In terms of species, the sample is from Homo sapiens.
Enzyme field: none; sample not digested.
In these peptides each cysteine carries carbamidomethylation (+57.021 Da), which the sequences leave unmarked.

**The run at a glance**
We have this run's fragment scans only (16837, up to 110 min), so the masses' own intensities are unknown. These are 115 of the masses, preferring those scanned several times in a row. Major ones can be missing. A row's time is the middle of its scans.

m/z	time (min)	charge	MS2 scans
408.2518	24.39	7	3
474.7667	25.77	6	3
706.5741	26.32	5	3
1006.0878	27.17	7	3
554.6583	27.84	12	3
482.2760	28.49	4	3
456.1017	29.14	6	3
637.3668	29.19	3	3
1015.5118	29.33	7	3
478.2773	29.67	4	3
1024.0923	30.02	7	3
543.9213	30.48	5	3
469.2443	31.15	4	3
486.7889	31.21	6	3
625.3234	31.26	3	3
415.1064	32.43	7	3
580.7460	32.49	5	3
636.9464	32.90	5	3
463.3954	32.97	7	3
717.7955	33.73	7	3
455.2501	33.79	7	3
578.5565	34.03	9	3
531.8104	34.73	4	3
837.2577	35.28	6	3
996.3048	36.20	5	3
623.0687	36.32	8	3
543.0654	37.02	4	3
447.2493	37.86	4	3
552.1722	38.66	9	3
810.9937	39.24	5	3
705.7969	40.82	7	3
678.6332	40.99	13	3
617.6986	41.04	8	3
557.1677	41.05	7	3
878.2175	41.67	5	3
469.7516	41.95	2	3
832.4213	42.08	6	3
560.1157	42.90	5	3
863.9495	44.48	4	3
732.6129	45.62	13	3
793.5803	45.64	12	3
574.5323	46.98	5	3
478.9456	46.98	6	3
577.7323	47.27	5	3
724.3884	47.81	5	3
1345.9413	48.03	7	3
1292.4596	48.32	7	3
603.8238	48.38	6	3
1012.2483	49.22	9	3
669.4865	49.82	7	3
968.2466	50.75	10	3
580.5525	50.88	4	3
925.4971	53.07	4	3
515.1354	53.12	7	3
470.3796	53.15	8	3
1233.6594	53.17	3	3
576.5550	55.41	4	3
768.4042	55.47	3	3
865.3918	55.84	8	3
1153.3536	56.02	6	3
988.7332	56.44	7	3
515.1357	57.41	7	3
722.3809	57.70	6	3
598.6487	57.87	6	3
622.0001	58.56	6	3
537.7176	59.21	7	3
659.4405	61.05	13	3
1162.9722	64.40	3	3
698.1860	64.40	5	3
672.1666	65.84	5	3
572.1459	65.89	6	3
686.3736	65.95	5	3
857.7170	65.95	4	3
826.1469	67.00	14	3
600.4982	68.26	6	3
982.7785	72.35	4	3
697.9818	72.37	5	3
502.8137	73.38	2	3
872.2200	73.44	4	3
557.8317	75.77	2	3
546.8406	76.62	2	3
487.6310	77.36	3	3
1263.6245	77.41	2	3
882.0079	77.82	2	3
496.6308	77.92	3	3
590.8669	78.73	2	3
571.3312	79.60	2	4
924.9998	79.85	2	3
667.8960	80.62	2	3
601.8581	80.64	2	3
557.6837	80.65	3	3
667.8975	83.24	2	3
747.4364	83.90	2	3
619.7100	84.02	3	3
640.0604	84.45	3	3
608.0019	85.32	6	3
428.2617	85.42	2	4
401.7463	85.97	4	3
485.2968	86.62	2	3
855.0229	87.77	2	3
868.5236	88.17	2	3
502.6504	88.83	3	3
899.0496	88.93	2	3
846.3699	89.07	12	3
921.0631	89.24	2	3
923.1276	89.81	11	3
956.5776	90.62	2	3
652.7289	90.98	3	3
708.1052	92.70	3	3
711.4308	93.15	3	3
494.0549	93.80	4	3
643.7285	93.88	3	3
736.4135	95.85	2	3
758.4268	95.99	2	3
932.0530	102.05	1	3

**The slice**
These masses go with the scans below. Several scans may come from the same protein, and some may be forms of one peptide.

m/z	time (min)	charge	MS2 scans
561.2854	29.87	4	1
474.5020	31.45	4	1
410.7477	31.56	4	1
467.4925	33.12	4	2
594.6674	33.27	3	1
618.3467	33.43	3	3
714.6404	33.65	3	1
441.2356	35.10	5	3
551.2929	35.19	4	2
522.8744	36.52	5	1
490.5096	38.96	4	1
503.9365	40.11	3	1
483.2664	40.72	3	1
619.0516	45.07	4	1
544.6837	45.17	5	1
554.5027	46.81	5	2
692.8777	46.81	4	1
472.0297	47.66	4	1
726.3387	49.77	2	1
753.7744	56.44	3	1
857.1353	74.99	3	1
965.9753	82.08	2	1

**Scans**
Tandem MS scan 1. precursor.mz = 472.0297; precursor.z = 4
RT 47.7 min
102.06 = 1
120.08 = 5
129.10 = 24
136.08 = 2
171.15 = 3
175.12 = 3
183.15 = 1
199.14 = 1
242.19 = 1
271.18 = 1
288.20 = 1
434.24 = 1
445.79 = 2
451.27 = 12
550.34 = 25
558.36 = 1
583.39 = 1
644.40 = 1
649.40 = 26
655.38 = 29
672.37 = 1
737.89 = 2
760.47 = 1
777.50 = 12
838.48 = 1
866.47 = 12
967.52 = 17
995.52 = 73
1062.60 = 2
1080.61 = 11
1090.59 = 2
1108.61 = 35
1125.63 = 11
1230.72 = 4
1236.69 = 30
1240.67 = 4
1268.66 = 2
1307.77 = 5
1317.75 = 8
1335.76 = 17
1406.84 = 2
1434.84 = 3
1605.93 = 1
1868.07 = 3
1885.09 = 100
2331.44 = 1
Candidate sequences:
1. ALALREPDLEKVVRYL: 80%
2. ALALREPDLEKVVYRL: 5%
Protein: Ryanodine receptor 2 (RYR2, Q92736), if the peptide is right
Fragment annotation (first sequence): immonium E 102.06, immonium Y 136.08, y3-NH3 434.24, y3 451.27, y4 550.34, y5 649.40, y11-NH3++ 672.37, y6-NH3 760.47, y6 777.50, a8 838.48, b8 866.47, a10 1080.61, b10-H2O 1090.59, b10 1108.61, b11 1236.69, a12 1307.77, b12-H2O 1317.75, b12 1335.76, a13 1406.84, b13 1434.84, precursor 1885.09

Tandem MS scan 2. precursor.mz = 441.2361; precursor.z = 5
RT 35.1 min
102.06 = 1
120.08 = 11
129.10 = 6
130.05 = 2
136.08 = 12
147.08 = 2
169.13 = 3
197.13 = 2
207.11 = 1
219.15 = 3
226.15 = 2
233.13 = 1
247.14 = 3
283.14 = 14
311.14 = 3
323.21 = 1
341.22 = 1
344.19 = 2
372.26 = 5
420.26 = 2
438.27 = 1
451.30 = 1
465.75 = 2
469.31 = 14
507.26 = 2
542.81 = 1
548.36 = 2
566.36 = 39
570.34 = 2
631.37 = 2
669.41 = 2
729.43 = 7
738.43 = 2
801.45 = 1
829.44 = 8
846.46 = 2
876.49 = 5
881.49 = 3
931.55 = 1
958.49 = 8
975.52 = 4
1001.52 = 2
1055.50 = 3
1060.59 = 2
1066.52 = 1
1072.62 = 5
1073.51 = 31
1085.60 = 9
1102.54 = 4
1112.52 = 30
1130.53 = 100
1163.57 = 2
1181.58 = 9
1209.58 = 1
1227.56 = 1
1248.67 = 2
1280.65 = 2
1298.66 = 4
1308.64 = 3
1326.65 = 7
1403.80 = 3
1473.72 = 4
Candidate sequences:
1. SRGLRVCEDGPVFYPPPKK: 99%
Protein: Ribonuclease T2 (RNASET2, O00584)
Fragment annotation: immonium E 102.06, immonium F 120.08, y1-H2O 129.10, immonium Y 136.08, internal PV-CO 169.13, internal PV 197.13, internal VF-CO 219.15, internal PK 226.15, internal VF 247.14, internal FY-CO 283.14, internal FY 311.14, internal PPK 323.21, internal PVF 344.19, y3 372.26, internal PPPK 420.26, y4-H2O 451.30, y4 469.31, internal PVFY 507.26, y5 566.36, b5 570.34, b6 669.41, y6 729.43, a7 801.45, b7 829.44, y7 876.49, b8 958.49, b9-H2O 1055.50, y9 1072.62, b9 1073.51, a10 1102.54, b10-H2O 1112.52, b10 1130.53, b11-H2O 1209.58, a12 1298.66, b12-H2O 1308.64, b12 1326.65, b13 1473.72

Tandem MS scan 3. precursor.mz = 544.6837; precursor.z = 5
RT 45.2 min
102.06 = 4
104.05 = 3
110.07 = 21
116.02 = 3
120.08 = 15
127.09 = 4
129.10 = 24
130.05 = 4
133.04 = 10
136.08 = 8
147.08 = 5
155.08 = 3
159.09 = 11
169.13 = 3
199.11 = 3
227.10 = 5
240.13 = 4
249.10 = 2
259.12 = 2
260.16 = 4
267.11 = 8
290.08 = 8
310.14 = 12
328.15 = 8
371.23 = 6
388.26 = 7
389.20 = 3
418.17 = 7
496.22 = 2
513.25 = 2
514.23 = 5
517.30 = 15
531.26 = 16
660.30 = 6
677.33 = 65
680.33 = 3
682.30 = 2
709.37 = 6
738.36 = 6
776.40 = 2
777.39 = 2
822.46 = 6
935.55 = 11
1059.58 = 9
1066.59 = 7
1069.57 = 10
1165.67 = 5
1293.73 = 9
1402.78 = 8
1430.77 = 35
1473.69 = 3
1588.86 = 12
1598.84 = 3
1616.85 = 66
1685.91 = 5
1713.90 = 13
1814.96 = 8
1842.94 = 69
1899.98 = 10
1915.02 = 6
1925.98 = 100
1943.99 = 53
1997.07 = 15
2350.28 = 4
Candidate sequences:
1. HEWKKLIMVQHWPETVCEKIQ: 99%
Protein: Ribonuclease T2 (RNASET2, O00584)
Fragment annotation: immonium E 102.06, immonium M 104.05, immonium H 110.07, y1-NH3 130.05, immonium C(cam) 133.04, y1 147.08, immonium W 159.09, internal PE-CO 199.11, internal PE 227.10, b2-H2O 249.10, y2 260.16, b2 267.11, internal CE 290.08, internal PET-H2O 310.14, internal PET 328.15, y3-NH3 371.23, y3 388.26, internal CEK 418.17, internal WPET 514.23, y4 517.30, internal CEKI 531.26, y5-NH3 660.30, y5 677.33, b5 709.37, y6 776.40, b6 822.46, b7 935.55, b8 1066.59, a11 1402.78, b11 1430.77, a12 1588.86, b12-H2O 1598.84, b12 1616.85, a13 1685.91, b13 1713.90, b14 1842.94, b15-H2O 1925.98, b15 1943.99

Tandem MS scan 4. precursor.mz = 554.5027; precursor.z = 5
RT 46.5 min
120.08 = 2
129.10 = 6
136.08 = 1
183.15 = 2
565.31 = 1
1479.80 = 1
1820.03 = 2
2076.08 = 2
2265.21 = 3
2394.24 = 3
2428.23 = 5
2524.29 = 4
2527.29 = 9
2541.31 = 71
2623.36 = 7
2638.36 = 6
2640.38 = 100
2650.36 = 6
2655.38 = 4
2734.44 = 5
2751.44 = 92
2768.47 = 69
Candidate sequences:
1. KVFERCELARTLKRLGMDGYRGI: 90%
Protein: Lysozyme C (LYZ, P61626)
Fragment annotation: immonium F 120.08, immonium Y 136.08, y5 565.31, y13 1479.80, y16 1820.03, y19 2265.21, y20 2394.24, y21-NH3 2524.29, y21 2541.31, y22-NH3 2623.36, y22 2640.38, precursor 2768.47

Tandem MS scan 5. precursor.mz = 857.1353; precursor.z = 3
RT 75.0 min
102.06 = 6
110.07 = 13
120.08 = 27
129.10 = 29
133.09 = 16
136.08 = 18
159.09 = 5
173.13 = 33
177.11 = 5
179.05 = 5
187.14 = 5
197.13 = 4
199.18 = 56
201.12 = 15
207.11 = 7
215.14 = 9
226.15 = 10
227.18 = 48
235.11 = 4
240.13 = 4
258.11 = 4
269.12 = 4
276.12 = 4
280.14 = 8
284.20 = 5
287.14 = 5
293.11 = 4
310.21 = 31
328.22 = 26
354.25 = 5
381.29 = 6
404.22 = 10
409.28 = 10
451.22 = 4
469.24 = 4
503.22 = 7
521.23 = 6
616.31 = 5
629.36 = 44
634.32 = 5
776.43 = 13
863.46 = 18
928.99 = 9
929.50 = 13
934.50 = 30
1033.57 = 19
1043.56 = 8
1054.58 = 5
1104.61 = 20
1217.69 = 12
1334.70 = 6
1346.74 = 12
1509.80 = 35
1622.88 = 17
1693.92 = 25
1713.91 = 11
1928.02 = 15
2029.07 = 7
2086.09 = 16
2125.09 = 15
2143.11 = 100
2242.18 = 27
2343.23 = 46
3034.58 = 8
Candidate sequences:
1. ILTVGGTAYAIYELAVASFPKKQE: 99%
Protein: Cytochrome c oxidase subunit 7A2, mitochondrial (COX7A2, P14406)
Fragment annotation: immonium E 102.06, immonium F 120.08, immonium Y 136.08, internal TV-CO 173.13, internal LT-CO 187.14, internal LT-H2O 197.13, a2 199.18, internal TV 201.12, internal AY-CO 207.11, internal LT 215.14, internal PK 226.15, b2 227.18, internal AY 235.11, y2-H2O 258.11, y2 276.12, internal LAV 284.20, internal GGTA 287.14, internal YE 293.11, b3-H2O 310.21, b3 328.22, internal PKK 354.25, y3 404.22, b4-H2O 409.28, y5 629.36, y6 776.43, y7 863.46, y16++ 928.99, y16++ M+1 929.50, y8 934.50, y9 1033.57, y10 1104.61, y11 1217.69, b13-H2O 1334.70, y12 1346.74, y13 1509.80, y14 1622.88, y15 1693.92, y17 1928.02, y18 2029.07, y19 2086.09, y20-H2O 2125.09, y20 2143.11, y21 2242.18, y22 2343.23

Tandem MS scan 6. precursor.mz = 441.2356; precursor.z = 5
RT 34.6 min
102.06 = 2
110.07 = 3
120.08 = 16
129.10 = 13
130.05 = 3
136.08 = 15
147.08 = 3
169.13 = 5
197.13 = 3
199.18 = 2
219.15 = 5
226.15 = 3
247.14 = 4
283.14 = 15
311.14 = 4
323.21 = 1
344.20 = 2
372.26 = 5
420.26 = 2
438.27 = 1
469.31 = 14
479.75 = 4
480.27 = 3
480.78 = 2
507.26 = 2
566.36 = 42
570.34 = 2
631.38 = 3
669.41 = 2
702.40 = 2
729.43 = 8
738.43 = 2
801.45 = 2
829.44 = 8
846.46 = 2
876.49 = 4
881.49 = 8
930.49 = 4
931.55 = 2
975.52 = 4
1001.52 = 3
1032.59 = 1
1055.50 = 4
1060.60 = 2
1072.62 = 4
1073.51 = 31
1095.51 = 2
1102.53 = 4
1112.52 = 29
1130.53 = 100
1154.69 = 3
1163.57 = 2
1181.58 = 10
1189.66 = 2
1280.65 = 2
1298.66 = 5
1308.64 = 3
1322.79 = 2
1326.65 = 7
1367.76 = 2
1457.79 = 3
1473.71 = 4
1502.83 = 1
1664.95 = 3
Same precursor as scan 2. Shared peaks include that scan's b12, b13, y3, y4, y5, y6, y7 and y9.
Candidate sequences:
1. SRGLRVCEDGPVFYPPPKK: 99%
Protein: Ribonuclease T2 (RNASET2, O00584)
Fragment annotation: immonium E 102.06, immonium F 120.08, y1-H2O 129.10, immonium Y 136.08, internal PV-CO 169.13, internal PV 197.13, internal VF-CO 219.15, internal PK 226.15, internal VF 247.14, internal FY-CO 283.14, internal FY 311.14, internal PPK 323.21, internal PVF 344.20, y3 372.26, internal PPPK 420.26, y4 469.31, b8++ 479.75, internal PVFY 507.26, y5 566.36, b5 570.34, b6 669.41, y6 729.43, b7 829.44, y7 876.49, b9-H2O 1055.50, y9 1072.62, b9 1073.51, a10 1102.53, b10-H2O 1112.52, b10 1130.53, a12 1298.66, b12-H2O 1308.64, b12 1326.65, b13 1473.71

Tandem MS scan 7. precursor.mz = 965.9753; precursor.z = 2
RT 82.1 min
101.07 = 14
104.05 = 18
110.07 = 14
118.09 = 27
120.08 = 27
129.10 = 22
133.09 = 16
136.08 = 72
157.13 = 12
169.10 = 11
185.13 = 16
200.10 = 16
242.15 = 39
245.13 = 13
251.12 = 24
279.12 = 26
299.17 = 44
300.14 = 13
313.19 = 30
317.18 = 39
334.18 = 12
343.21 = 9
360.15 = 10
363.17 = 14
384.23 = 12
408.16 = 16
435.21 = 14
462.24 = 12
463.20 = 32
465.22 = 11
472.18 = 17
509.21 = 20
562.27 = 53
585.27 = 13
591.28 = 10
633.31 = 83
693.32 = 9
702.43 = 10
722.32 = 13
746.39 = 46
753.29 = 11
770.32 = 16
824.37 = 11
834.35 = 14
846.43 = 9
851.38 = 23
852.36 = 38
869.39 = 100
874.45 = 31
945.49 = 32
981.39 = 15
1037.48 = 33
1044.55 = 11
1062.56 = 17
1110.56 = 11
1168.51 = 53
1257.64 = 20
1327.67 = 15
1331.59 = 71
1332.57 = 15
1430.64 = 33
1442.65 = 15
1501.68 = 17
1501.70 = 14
Candidate sequences:
1. MFETFNVPAMYVAIQAV: 99%
Protein: Actin, alpha skeletal muscle (ACTA1, P68133) (or a close relative)
Fragment annotation: immonium Q 101.07, immonium M 104.05, y1 118.09, immonium F 120.08, immonium Y 136.08, internal AI-CO 157.13, internal PA 169.10, internal AI 185.13, internal QA 200.10, internal IQ 242.15, a2 251.12, b2 279.12, y3-H2O 299.17, internal PAM 300.14, internal AIQ 313.19, y3 317.18, internal YVA 334.18, internal TFN 363.17, internal AIQA 384.23, b3 408.16, internal PAMY 463.20, internal AMYV 465.22, b4 509.21, internal PAMYV 562.27, internal PAMYVA 633.31, b6-NH3 753.29, b6 770.32, b7-H2O 851.38, b7-NH3 852.36, b7 869.39, b9 1037.48, y10 1062.56, b10 1168.51, b11 1331.59, b12 1430.64, b13 1501.68

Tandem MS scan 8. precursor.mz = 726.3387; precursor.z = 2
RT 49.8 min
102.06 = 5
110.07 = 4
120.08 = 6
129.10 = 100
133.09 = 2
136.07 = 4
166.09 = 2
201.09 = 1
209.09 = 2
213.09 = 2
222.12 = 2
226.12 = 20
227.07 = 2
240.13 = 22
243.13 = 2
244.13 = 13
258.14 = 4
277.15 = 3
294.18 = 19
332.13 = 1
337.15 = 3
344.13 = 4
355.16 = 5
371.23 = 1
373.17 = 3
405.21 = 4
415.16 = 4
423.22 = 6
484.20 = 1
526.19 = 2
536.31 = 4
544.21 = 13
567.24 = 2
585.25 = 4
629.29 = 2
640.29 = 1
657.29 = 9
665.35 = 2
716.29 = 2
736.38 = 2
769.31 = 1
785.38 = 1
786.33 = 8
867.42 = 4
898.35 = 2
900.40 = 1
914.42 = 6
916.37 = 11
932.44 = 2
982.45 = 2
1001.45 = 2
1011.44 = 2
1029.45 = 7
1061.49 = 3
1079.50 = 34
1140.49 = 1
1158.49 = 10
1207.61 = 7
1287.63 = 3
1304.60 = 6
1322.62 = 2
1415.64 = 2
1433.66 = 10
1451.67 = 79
Candidate sequences:
1. (ac)-SDKPDMAEIEKF: 99%
Protein: Thymosin beta-4 (TMSB4X, P62328)
Fragment annotation: a1 102.06, immonium F 120.08, y1 166.09, b2-H2O 227.07, y2-NH3 277.15, y2 294.18, internal MAE 332.13, internal PDM 344.13, b3-H2O 355.16, internal IEK 371.23, b3 373.17, y3-H2O 405.21, internal PDMA 415.16, y3 423.22, y4 536.31, internal PDMAE 544.21, b5-H2O 567.24, b5 585.25, internal PDMAEI 657.29, y5 665.35, b6 716.29, y6 736.38, b7-H2O 769.31, y7 867.42, b8-H2O 898.35, b8 916.37, y8 982.45, a9 1001.45, b9-H2O 1011.44, b9 1029.45, y9-H2O 1061.49, y9 1079.50, b10-H2O 1140.49, b10 1158.49, y11 1322.62, precursor 1451.67

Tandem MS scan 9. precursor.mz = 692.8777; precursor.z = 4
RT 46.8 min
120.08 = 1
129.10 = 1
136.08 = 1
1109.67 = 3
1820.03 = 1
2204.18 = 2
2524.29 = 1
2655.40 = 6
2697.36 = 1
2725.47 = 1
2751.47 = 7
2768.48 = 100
Candidate sequences:
1. KVFERCELARTLKRLGMDGYRGI: 60%
2. another sequence or form: 40%
Protein: Lysozyme C (LYZ, P61626), if the peptide is right
Fragment annotation: immonium F 120.08, immonium Y 136.08, y16 1820.03, b18 2204.18, y21-NH3 2524.29, precursor 2768.48

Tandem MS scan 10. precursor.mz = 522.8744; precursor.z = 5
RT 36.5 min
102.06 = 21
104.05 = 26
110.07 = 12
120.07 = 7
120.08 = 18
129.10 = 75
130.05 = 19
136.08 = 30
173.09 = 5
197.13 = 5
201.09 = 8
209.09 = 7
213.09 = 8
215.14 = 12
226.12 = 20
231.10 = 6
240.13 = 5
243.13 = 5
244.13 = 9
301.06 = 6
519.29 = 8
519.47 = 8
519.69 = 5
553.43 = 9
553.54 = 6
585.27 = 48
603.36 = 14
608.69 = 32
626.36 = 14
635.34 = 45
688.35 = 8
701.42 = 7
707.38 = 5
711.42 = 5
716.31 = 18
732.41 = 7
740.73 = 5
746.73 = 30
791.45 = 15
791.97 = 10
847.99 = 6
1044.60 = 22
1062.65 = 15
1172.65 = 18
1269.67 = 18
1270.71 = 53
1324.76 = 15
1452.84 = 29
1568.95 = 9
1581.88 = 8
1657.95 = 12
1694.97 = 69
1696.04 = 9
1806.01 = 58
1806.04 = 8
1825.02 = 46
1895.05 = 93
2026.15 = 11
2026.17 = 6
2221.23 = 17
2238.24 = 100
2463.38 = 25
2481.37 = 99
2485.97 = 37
Against scan 8, the neutral mass is about 1158.67 Da heavier. Shifted by that mass: scan 8's y1 to 1324.76 (y11 here), y2 to 1452.84 (y12 here), y3 to 1581.88 (y13 here), y4 to 1694.97 (y14 here), y6 to 1895.05 (y16 here).
Candidate sequences:
1. (ac)-SDKPDMAEIEKFDKSKLKKTET: 90%
Protein: Thymosin beta-4 (TMSB4X, P62328)
Fragment annotation: a1 102.06, immonium M 104.05, y1 120.07, immonium F 120.08, b1 130.05, y2-H2O 231.10, internal KFDK 519.29, precursor-NH3^5 519.47, y6-H2O 701.42, y19+++ 746.73, y13++ 791.45, y14++ 847.99, y9 1062.65, y11 1324.76, y12 1452.84, y13 1581.88, y14 1694.97, y15-H2O 1806.01, y16 1895.05

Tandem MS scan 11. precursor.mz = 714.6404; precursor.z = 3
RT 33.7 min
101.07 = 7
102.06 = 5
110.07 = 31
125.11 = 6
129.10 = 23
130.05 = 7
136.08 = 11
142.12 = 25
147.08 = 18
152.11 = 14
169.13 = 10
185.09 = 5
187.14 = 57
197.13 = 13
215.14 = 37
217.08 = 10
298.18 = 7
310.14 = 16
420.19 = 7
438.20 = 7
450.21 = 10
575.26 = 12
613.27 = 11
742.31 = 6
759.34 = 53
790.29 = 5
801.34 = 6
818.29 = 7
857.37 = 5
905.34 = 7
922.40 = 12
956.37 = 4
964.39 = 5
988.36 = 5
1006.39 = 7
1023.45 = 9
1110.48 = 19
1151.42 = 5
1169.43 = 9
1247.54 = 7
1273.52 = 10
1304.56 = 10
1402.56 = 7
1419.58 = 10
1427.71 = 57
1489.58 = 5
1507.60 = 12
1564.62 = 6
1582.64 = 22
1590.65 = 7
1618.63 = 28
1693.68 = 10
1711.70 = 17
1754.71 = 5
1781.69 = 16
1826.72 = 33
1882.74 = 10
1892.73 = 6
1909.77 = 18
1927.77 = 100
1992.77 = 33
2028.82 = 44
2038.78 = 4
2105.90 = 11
Candidate sequences:
1. LTTDEYDGHSTYPSHQYQ: 99%
Protein: Flavin reductase (NADPH) (BLVRB, P30043)
Fragment annotation: immonium Q 101.07, immonium E 102.06, immonium H 110.07, y1-NH3 130.05, immonium Y 136.08, y1 147.08, internal PS 185.09, a2 187.14, b2-H2O 197.13, b2 215.14, internal TD 217.08, b3-H2O 298.18, y2 310.14, y3-H2O 420.19, y3 438.20, internal PSHQ 450.21, y4 575.26, internal PSHQY 613.27, y6-NH3 742.31, y6 759.34, y15-NH3++ 905.34, y7 922.40, y16++ 964.39, y17-NH3++ 1006.39, y8 1023.45, y9 1110.48, y10 1247.54, y11 1304.56, y12-NH3 1402.56, y12 1419.58, y13-H2O 1564.62, y13 1582.64, y14-H2O 1693.68, y14 1711.70, y15 1826.72, y16-H2O 1909.77, y16 1927.77, y17 2028.82

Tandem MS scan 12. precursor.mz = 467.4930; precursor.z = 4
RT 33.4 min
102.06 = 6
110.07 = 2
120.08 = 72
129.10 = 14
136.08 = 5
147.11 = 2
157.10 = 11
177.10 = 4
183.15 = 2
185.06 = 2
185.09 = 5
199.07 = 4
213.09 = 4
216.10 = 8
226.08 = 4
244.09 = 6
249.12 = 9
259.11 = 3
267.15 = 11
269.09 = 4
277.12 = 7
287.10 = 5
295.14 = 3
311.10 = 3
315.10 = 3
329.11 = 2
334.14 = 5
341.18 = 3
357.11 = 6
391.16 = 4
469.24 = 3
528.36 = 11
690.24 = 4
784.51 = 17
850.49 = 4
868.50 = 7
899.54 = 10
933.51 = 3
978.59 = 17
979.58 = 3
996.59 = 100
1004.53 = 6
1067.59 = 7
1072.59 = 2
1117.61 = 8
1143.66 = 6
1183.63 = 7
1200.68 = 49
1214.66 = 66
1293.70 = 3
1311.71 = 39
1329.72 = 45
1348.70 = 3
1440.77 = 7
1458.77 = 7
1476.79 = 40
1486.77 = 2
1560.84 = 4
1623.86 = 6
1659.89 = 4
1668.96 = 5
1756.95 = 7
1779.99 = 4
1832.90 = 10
Candidate sequences:
1. NEFFEGFPDKQPRKK: 99%
Protein: Protein S100-A4 (S100A4, P26447)
Fragment annotation: immonium E 102.06, immonium F 120.08, y1-H2O 129.10, y1 147.11, internal PD-CO 185.09, internal PD 213.09, a2 216.10, b2-H2O 226.08, b2 244.09, internal EF-CO 249.12, internal EF-H2O 259.11, internal FF-CO 267.15, internal EF 277.12, internal FF 295.14, internal FEG 334.14, internal PDK 341.18, b3 391.16, internal PDKQ 469.24, y4 528.36, y6 784.51, y7 899.54, y8-H2O 978.59, y8 996.59, y9 1143.66, y10 1200.68, y11-H2O 1311.71, y11 1329.72, y12-H2O 1458.77, y12 1476.79, y13 1623.86

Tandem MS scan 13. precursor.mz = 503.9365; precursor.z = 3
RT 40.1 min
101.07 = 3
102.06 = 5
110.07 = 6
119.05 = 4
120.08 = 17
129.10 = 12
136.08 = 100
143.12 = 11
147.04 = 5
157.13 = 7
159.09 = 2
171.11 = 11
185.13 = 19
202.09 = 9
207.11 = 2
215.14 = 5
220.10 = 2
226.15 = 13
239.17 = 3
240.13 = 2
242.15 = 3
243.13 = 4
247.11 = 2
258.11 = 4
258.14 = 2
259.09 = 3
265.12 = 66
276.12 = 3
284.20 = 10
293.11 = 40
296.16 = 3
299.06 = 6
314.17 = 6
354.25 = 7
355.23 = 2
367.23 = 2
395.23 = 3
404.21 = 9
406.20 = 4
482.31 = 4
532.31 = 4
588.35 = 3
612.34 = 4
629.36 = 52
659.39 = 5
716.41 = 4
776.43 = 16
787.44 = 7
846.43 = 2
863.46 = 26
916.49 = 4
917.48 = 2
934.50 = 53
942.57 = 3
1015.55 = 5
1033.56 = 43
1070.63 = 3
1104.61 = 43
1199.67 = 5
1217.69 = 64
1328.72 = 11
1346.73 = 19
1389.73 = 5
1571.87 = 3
Against scan 5, the neutral mass is about 1059.60 Da lighter. Shared peaks include scan 5's y5, y6, y7, y8, y9, y10, y11 and y12.
Candidate sequences:
1. YELAVASFPKKQE: 99%
Protein: Cytochrome c oxidase subunit 7A2, mitochondrial (COX7A2, P14406)
Fragment annotation: immonium Q 101.07, immonium E 102.06, immonium F 120.08, immonium Y 136.08, internal AV-CO 143.12, internal LA-CO 157.13, internal AV 171.11, internal LA 185.13, internal EL-CO 215.14, internal PK 226.15, internal AVA 242.15, internal EL 243.13, y2-H2O 258.11, y4-NH3++ 258.14, y2-NH3 259.09, a2 265.12, y2 276.12, internal LAV 284.20, b2 293.11, internal ELA-H2O 296.16, internal ELA 314.17, internal PKK 354.25, internal LAVA 355.23, y3 404.21, b3 406.20, internal PKKQ 482.31, y4 532.31, y5-NH3 612.34, y5 629.36, y6 776.43, y7-NH3 846.43, y7 863.46, y8-H2O 916.49, y8-NH3 917.48, y8 934.50, y9-H2O 1015.55, y9 1033.56, y10 1104.61, y11-H2O 1199.67, y11 1217.69, y12-H2O 1328.72, y12 1346.73

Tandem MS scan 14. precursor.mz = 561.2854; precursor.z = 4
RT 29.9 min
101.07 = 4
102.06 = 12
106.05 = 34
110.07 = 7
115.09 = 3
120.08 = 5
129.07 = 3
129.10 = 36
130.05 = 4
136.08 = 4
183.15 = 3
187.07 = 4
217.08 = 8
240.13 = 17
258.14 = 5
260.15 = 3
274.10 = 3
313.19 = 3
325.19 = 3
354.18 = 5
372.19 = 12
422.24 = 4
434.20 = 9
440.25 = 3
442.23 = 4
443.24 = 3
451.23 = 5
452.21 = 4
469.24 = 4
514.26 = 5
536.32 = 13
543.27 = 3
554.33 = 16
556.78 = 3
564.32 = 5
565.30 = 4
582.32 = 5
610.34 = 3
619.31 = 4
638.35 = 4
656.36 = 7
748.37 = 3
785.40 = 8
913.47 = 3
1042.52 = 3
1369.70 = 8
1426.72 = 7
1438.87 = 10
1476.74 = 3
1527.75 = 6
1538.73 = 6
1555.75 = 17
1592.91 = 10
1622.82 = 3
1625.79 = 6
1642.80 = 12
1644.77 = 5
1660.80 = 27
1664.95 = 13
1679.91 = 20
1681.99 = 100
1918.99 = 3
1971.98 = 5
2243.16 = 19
Candidate sequences:
1. EKNPLPSKETIEQEKQAGES: 90%
Protein: Thymosin beta-4 (TMSB4X, P62328)
Fragment annotation: immonium Q 101.07, a1 102.06, y1 106.05, y2-H2O 217.08, b2-H2O 240.13, b2 258.14, y3-H2O 274.10, internal PSK 313.19, internal NPL 325.19, b3-H2O 354.18, b3 372.19, internal NPLP 422.24, internal PSKE 442.23, b4-H2O 451.23, b4-NH3 452.21, b4 469.24, internal QEKQ 514.26, a5 554.33, precursor-H2O++++ 556.78, b5-H2O 564.32, b5-NH3 565.30, b5 582.32, b11-H2O++ 610.34, y6 619.31, internal PSKETI 656.36, y13 1476.74, y15-H2O 1642.80, y15 1660.80

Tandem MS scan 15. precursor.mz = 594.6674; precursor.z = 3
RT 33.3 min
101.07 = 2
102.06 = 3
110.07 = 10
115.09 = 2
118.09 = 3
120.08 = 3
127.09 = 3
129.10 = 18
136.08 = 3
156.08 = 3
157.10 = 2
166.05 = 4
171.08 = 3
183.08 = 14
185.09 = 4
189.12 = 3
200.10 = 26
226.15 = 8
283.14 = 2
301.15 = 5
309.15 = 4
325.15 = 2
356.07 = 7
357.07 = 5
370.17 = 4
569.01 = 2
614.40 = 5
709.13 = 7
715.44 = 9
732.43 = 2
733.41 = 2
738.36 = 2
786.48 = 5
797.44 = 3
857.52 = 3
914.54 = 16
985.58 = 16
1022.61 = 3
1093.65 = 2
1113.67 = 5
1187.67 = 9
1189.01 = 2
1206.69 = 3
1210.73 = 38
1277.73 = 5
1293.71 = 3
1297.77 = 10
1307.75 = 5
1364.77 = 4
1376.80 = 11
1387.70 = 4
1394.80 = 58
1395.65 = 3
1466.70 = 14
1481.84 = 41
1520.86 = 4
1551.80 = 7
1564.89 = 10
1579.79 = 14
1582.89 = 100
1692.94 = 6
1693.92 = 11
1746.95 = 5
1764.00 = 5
Candidate sequences:
1. AQTSPSPKAGAATGRIVAV: 99%
Protein: ATP synthase F(1) complex subunit beta, mitochondrial (ATP5F1B, P06576)
Fragment annotation: immonium Q 101.07, y1 118.09, internal SP-CO 157.10, b2-NH3 183.08, internal SP 185.09, y2 189.12, b2 200.10, internal PK 226.15, b3-H2O 283.14, b3 301.15, b4-H2O 370.17, y6 614.40, y7 715.44, y8 786.48, b17++ 797.44, y9 857.52, y10 914.54, y11 985.58, y12 1113.67, y13 1210.73, y15-H2O 1376.80, y15 1394.80, y16 1481.84, y17 1582.89, y18-H2O 1692.94, y18-NH3 1693.92

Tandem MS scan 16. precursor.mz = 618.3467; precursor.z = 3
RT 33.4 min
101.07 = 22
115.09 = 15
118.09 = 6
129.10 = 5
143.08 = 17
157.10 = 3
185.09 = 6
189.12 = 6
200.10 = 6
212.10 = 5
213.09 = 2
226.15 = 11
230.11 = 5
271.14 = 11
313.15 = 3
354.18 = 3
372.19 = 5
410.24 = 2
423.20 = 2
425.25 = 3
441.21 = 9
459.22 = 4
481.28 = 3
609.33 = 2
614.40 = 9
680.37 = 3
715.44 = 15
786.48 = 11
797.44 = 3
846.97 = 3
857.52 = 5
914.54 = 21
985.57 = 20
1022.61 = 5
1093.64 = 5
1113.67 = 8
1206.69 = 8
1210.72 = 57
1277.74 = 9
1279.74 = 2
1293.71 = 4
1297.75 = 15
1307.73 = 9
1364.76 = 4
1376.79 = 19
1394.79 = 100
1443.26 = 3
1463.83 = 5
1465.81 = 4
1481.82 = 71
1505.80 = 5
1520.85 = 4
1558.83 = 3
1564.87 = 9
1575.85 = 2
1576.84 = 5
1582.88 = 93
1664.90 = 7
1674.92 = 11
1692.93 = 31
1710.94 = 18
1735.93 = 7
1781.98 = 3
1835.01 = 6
Relative to scan 15, the neutral mass is about 71.04 Da heavier. Shared peaks include scan 15's y8, y9, y10, y11, y12, y13, y15 and y17. Shifted by that mass: scan 15's b2 to 271.14 (b3 here), b3 to 372.19 (b4 here).
Candidate sequences:
1. AAQTSPSPKAGAATGRIVAV: 99%
Protein: ATP synthase F(1) complex subunit beta, mitochondrial (ATP5F1B, P06576)
Fragment annotation: immonium Q 101.07, a2 115.09, y1 118.09, b2 143.08, internal SP-CO 157.10, internal SP 185.09, y2 189.12, internal AQ 200.10, internal QT-H2O 212.10, internal PK 226.15, internal QT 230.11, b3 271.14, b4-H2O 354.18, b4 372.19, internal PSPK 410.24, internal PKAGA 425.25, b5-H2O 441.21, b5 459.22, internal PSPKA 481.28, y6 614.40, y7 715.44, y8 786.48, y18-H2O++ 846.97, y9 857.52, y10 914.54, y11 985.57, y12 1113.67, y13 1210.72, y14-H2O 1279.74, y14 1297.75, y15-H2O 1376.79, y15 1394.79, y16-H2O 1463.83, y17-H2O 1564.87, y17 1582.88, b18 1664.90, y18-H2O 1692.93, y18 1710.94, b19 1735.93, y19 1781.98

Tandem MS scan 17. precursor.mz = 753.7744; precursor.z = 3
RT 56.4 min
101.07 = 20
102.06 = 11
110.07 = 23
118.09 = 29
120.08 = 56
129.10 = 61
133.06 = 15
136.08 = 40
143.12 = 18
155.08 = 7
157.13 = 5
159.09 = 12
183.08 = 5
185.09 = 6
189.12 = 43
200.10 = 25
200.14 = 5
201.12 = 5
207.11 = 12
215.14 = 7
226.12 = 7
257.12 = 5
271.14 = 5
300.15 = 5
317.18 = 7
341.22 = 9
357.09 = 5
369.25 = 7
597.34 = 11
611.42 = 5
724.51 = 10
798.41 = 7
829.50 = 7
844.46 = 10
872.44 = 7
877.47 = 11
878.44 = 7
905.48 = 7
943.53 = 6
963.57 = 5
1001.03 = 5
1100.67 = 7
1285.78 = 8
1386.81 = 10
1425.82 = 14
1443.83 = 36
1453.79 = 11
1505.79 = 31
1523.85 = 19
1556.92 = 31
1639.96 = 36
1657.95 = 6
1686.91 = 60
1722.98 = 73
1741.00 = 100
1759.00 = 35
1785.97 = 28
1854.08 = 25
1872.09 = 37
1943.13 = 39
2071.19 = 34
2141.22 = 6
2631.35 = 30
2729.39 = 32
Candidate sequences:
1. AVKKIAIFGATGQTGLTTLAQAV: 99%
Protein: Flavin reductase (NADPH) (BLVRB, P30043)
Fragment annotation: immonium Q 101.07, y1 118.09, immonium F 120.08, a2 143.12, y2 189.12, internal AQ 200.10, internal LT 215.14, internal AQA 271.14, y3-NH3 300.15, y3 317.18, b6 611.42, b7 724.51, b20-NH3++ 963.57, b11 1100.67, b14 1386.81, b15-H2O 1425.82, b15 1443.83, b16 1556.92, b17-H2O 1639.96, b17 1657.95, b18-H2O 1741.00, b18 1759.00, b19-H2O 1854.08, b19 1872.09, b20 1943.13, b21 2071.19

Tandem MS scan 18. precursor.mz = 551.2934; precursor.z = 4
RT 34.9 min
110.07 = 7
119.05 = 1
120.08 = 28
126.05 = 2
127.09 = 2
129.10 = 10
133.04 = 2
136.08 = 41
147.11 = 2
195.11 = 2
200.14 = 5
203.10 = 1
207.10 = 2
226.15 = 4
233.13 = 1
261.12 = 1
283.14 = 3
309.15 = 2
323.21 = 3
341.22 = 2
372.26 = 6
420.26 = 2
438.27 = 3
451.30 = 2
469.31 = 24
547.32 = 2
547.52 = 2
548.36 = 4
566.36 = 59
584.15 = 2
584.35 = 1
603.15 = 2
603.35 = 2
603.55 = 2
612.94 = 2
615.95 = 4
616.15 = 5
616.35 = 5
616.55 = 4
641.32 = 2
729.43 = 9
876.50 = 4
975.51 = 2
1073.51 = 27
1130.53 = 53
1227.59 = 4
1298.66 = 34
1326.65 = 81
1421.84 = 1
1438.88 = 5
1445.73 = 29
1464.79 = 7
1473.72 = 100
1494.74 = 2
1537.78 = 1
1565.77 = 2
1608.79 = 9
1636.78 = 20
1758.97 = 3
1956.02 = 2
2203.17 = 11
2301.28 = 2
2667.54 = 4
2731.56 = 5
The same neutral mass as scan 2, in a different charge state and at about the same time. The peaks in common include that scan's b10, b12, b13, y3, y4, y5, y6 and y7.
Candidate sequences:
1. SRGLRVCEDGPVFYPPPKK: 99%
Protein: Ribonuclease T2 (RNASET2, O00584)
Fragment annotation: immonium F 120.08, y1-H2O 129.10, immonium C(cam) 133.04, immonium Y 136.08, y1 147.11, internal PP 195.11, internal PK 226.15, internal YP-CO 233.13, internal YP 261.12, internal PPK 323.21, y3 372.26, internal PPPK 420.26, y4-H2O 451.30, y4 469.31, y5 566.36, y6 729.43, y7 876.50, b9 1073.51, b10 1130.53, b11 1227.59, a12 1298.66, b12 1326.65, a13 1445.73, b13 1473.72, a14 1608.79, b14 1636.78

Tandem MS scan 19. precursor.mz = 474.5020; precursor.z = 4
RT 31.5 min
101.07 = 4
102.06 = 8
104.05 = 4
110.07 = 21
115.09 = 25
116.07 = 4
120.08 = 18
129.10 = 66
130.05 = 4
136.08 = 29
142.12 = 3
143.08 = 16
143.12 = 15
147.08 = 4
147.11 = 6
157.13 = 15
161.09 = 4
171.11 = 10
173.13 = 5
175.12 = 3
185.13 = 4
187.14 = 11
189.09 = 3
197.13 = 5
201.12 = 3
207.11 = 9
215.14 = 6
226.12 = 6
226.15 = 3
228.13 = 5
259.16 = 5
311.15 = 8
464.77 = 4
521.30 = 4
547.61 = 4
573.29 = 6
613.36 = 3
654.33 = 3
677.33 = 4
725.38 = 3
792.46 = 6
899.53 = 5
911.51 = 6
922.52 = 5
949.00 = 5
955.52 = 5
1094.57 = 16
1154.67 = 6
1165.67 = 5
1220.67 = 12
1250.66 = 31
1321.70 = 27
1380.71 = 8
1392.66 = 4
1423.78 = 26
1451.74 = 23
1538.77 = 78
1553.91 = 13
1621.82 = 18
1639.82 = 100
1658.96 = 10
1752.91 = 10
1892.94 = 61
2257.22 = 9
Candidate sequences:
1. AAITSACHKYFEKAGLK: 99%
Protein: Protein S100-P (S100P, P25815)
Fragment annotation: immonium E 102.06, immonium H 110.07, a2 115.09, immonium F 120.08, y1-H2O 129.10, immonium Y 136.08, b2 143.08, internal GL-CO 143.12, y1 147.11, internal AI-CO 157.13, internal TS-CO 161.09, internal GL 171.11, internal AI 185.13, internal IT-CO 187.14, internal TS 189.09, internal IT-H2O 197.13, internal IT 215.14, y7 792.46, y8 955.52, y10 1220.67, y11 1380.71, y12 1451.74, y13 1538.77, y14-H2O 1621.82, y14 1639.82, y15 1752.91

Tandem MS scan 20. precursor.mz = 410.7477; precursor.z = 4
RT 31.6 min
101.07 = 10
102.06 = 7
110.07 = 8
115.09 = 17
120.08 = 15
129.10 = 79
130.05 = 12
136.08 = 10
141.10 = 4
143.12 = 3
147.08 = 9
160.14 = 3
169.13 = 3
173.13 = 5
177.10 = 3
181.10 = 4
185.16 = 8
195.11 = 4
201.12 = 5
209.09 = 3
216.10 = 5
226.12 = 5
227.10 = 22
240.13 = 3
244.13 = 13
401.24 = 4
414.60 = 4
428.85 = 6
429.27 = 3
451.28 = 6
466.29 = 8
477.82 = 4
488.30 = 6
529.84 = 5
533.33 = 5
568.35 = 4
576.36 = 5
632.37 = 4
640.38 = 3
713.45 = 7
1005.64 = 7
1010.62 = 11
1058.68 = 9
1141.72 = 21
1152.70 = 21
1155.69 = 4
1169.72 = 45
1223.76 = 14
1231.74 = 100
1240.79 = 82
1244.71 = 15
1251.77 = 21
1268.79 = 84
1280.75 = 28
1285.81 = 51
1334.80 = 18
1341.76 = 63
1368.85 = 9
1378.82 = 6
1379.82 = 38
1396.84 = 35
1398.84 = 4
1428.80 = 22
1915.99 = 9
Candidate sequences:
1. LMRLAKLKSQVQPQ: 99%
Protein: Lambda-crystallin homolog (CRYL1, Q9Y2S2)
Fragment annotation: y1-NH3 130.05, y1 147.08, b3++ 201.12, y2-H2O 226.12, y2-NH3 227.10, y2 244.13, b3 401.24, b12+++ 466.29, b8++ 477.82, b10-H2O++ 576.36, b6 713.45, a10 1141.72, b10-NH3 1152.70, b10 1169.72, a11 1240.79, b11-NH3 1251.77, b11 1268.79, a12 1368.85, b12-H2O 1378.82, b12-NH3 1379.82, b12 1396.84

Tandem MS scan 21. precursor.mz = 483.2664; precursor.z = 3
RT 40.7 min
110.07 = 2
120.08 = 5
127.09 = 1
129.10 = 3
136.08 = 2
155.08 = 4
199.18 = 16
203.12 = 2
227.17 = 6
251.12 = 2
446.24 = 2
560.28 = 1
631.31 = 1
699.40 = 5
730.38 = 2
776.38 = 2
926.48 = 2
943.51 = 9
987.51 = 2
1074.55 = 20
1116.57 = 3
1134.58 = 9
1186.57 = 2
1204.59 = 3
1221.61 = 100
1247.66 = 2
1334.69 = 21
Candidate sequences:
1. LLFMGRVANPSRS: 99%
Protein: Heparin cofactor 2 (SERPIND1, P05546)
Fragment annotation: immonium F 120.08, a2 199.18, b2 227.17, y4 446.24, y5 560.28, y6 631.31, y7 730.38, y9-NH3 926.48, y9 943.51, y10 1074.55, y11-NH3 1204.59, y11 1221.61, y12 1334.69

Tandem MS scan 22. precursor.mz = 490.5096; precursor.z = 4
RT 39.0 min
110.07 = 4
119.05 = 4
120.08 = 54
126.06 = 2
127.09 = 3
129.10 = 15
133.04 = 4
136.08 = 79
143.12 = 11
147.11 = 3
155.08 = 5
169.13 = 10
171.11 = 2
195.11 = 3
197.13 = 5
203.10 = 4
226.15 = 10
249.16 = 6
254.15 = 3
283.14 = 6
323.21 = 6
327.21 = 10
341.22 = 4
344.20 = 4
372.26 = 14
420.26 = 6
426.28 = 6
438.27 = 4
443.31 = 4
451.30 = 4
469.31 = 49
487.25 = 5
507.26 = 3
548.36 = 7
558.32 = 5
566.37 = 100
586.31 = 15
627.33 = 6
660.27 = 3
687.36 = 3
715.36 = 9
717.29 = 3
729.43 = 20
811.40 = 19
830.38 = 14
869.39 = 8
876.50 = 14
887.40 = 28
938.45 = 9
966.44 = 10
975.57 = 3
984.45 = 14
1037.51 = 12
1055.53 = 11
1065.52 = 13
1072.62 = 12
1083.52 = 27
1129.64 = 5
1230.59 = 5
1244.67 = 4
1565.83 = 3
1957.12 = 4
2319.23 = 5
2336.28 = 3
Against scan 6, this peptide measures about 243.13 Da lighter. Shared peaks include scan 6's y3, y4, y5, y6, y7 and y9. Shifted by that mass: scan 6's b5 to 327.21 (b3 here), b6 to 426.28 (b4 here), b7 to 586.31 (b5 here), b9 to 830.38 (b7 here), b10 to 887.40 (b8 here).
Candidate sequences:
1. GLRVCEDGPVFYPPPKK: 99%
Protein: Ribonuclease T2 (RNASET2, O00584)
Fragment annotation: immonium F 120.08, internal GP-CO 127.09, y1-H2O 129.10, immonium C(cam) 133.04, immonium Y 136.08, a2 143.12, y1 147.11, internal GP 155.08, internal PV-CO 169.13, b2 171.11, internal PP 195.11, internal PV 197.13, internal PK 226.15, internal GPV 254.15, internal PPK 323.21, b3 327.21, internal PVF 344.20, y3 372.26, internal PPPK 420.26, b4 426.28, y4-H2O 451.30, y4 469.31, internal PVFY 507.26, a5 558.32, y5 566.37, b5 586.31, y12++ 687.36, b6 715.36, y6 729.43, b7 830.38, b8-H2O 869.39, y7 876.50, b8 887.40, b9-H2O 966.44, y8 975.57, b9 984.45, a10 1055.53, b10-H2O 1065.52, y9 1072.62, b10 1083.52, y10 1129.64, b11 1230.59, y11 1244.67

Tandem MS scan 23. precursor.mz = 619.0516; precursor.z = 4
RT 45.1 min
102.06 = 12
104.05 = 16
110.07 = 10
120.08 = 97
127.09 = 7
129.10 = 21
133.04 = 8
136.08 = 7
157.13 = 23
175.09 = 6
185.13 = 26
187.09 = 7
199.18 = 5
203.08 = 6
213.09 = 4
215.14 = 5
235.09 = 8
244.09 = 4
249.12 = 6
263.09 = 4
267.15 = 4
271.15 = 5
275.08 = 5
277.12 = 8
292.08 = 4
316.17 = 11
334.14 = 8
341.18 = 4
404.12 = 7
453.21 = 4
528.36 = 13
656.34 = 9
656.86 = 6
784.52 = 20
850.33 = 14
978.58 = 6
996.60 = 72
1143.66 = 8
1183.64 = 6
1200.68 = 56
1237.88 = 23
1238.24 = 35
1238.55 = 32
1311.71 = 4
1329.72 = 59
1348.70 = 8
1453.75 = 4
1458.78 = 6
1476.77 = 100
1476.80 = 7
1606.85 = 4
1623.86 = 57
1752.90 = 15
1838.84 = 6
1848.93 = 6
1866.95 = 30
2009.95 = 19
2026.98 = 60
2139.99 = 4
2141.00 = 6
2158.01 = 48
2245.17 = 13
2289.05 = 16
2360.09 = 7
Against scan 12, this peptide measures about 606.23 Da heavier. Shared peaks include scan 12's y4, y6, y8, y9, y10, y11, y12 and y13. Moved by the same mass: that scan's b2 to 850.33 (b7 here).
Candidate sequences:
1. IAMMCNEFFEGFPDKQPRKK: 99%
Protein: Protein S100-A4 (S100A4, P26447)
Fragment annotation: immonium E 102.06, immonium M 104.05, immonium F 120.08, y1-H2O 129.10, immonium C(cam) 133.04, a2 157.13, internal AM-CO 175.09, b2 185.13, internal AM 203.08, internal PD 213.09, internal MM-CO 235.09, internal NE 244.09, internal EF-CO 249.12, internal MM 263.09, internal CN 275.08, internal EF 277.12, internal MC 292.08, b3 316.17, internal FEG 334.14, internal PDK 341.18, internal CNE 404.12, y4 528.36, y6 784.52, b7 850.33, y8-H2O 978.58, y8 996.60, y9 1143.66, y10-NH3 1183.64, y10 1200.68, y11-H2O 1311.71, y11 1329.72, y12-H2O 1458.78, y12 1476.80, y13-NH3 1606.85, y13 1623.86, y14 1752.90, y15-H2O 1848.93, y15 1866.95, y16-NH3 2009.95, y16 2026.98, y17-H2O 2139.99, y17-NH3 2141.00, y17 2158.01, y18 2289.05, y19 2360.09

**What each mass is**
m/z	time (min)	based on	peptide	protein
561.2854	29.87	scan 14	EKNPLPSKETIEQEKQAGES	TMSB4X
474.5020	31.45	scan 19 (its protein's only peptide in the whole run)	AAITSACHKYFEKAGLK	S100P (rests on one peptide)
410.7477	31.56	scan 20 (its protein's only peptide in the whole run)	LMRLAKLKSQVQPQ	CRYL1 (rests on one peptide)
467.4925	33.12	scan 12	NEFFEGFPDKQPRKK	S100A4
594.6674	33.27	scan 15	AQTSPSPKAGAATGRIVAV	ATP5F1B
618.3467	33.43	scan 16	AAQTSPSPKAGAATGRIVAV	ATP5F1B
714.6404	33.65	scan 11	LTTDEYDGHSTYPSHQYQ	BLVRB
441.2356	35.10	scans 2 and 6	SRGLRVCEDGPVFYPPPKK	RNASET2
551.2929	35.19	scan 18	SRGLRVCEDGPVFYPPPKK	RNASET2
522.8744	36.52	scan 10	(ac)-SDKPDMAEIEKFDKSKLKKTET	TMSB4X
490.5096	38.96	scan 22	GLRVCEDGPVFYPPPKK	RNASET2
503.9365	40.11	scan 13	YELAVASFPKKQE	COX7A2
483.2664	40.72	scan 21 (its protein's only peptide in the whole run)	LLFMGRVANPSRS	SERPIND1 (rests on one peptide)
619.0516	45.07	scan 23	IAMMCNEFFEGFPDKQPRKK	S100A4
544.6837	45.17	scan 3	HEWKKLIMVQHWPETVCEKIQ	RNASET2
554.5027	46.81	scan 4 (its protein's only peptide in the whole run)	KVFERCELARTLKRLGMDGYRGI	LYZ (rests on one peptide)
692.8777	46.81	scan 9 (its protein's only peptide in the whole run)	KVFERCELARTLKRLGMDGYRGI (uncertain)	LYZ, if the peptide is right (rests on one peptide)
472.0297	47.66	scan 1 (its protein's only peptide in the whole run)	ALALREPDLEKVVRYL (uncertain)	RYR2, if the peptide is right (rests on one peptide)
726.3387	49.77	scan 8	(ac)-SDKPDMAEIEKF	TMSB4X
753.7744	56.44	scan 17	AVKKIAIFGATGQTGLTTLAQAV	BLVRB
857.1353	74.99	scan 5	ILTVGGTAYAIYELAVASFPKKQE	COX7A2
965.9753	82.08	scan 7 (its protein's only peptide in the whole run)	MFETFNVPAMYVAIQAV	ACTA1 (or a close relative) (rests on one peptide)

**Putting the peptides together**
- Scans 2, 3, 6, 18 and 22: 3 peptides of Ribonuclease T2 (RNASET2, O00584). These scans cover residues 32-52 and 235-253 of its 256 residues.
- Scans 5 and 13: 2 peptides of Cytochrome c oxidase subunit 7A2, mitochondrial (COX7A2, P14406). These scans cover residues 60-83 of its 83 residues.
- Scans 8, 10 and 14: 3 peptides of Thymosin beta-4 (TMSB4X, P62328). These scans cover residues 2-23 and 25-44 of its 44 residues.
- Scans 11 and 17: 2 peptides of Flavin reductase (NADPH) (BLVRB, P30043). These scans cover residues 2-24 and 189-206 of its 206 residues.
- Scans 12 and 23: 2 peptides of Protein S100-A4 (S100A4, P26447). These scans cover residues 82-101 of its 101 residues.
- Scans 15 and 16: 2 peptides of ATP synthase F(1) complex subunit beta, mitochondrial (ATP5F1B, P06576). These scans cover residues 47-66 of its 529 residues.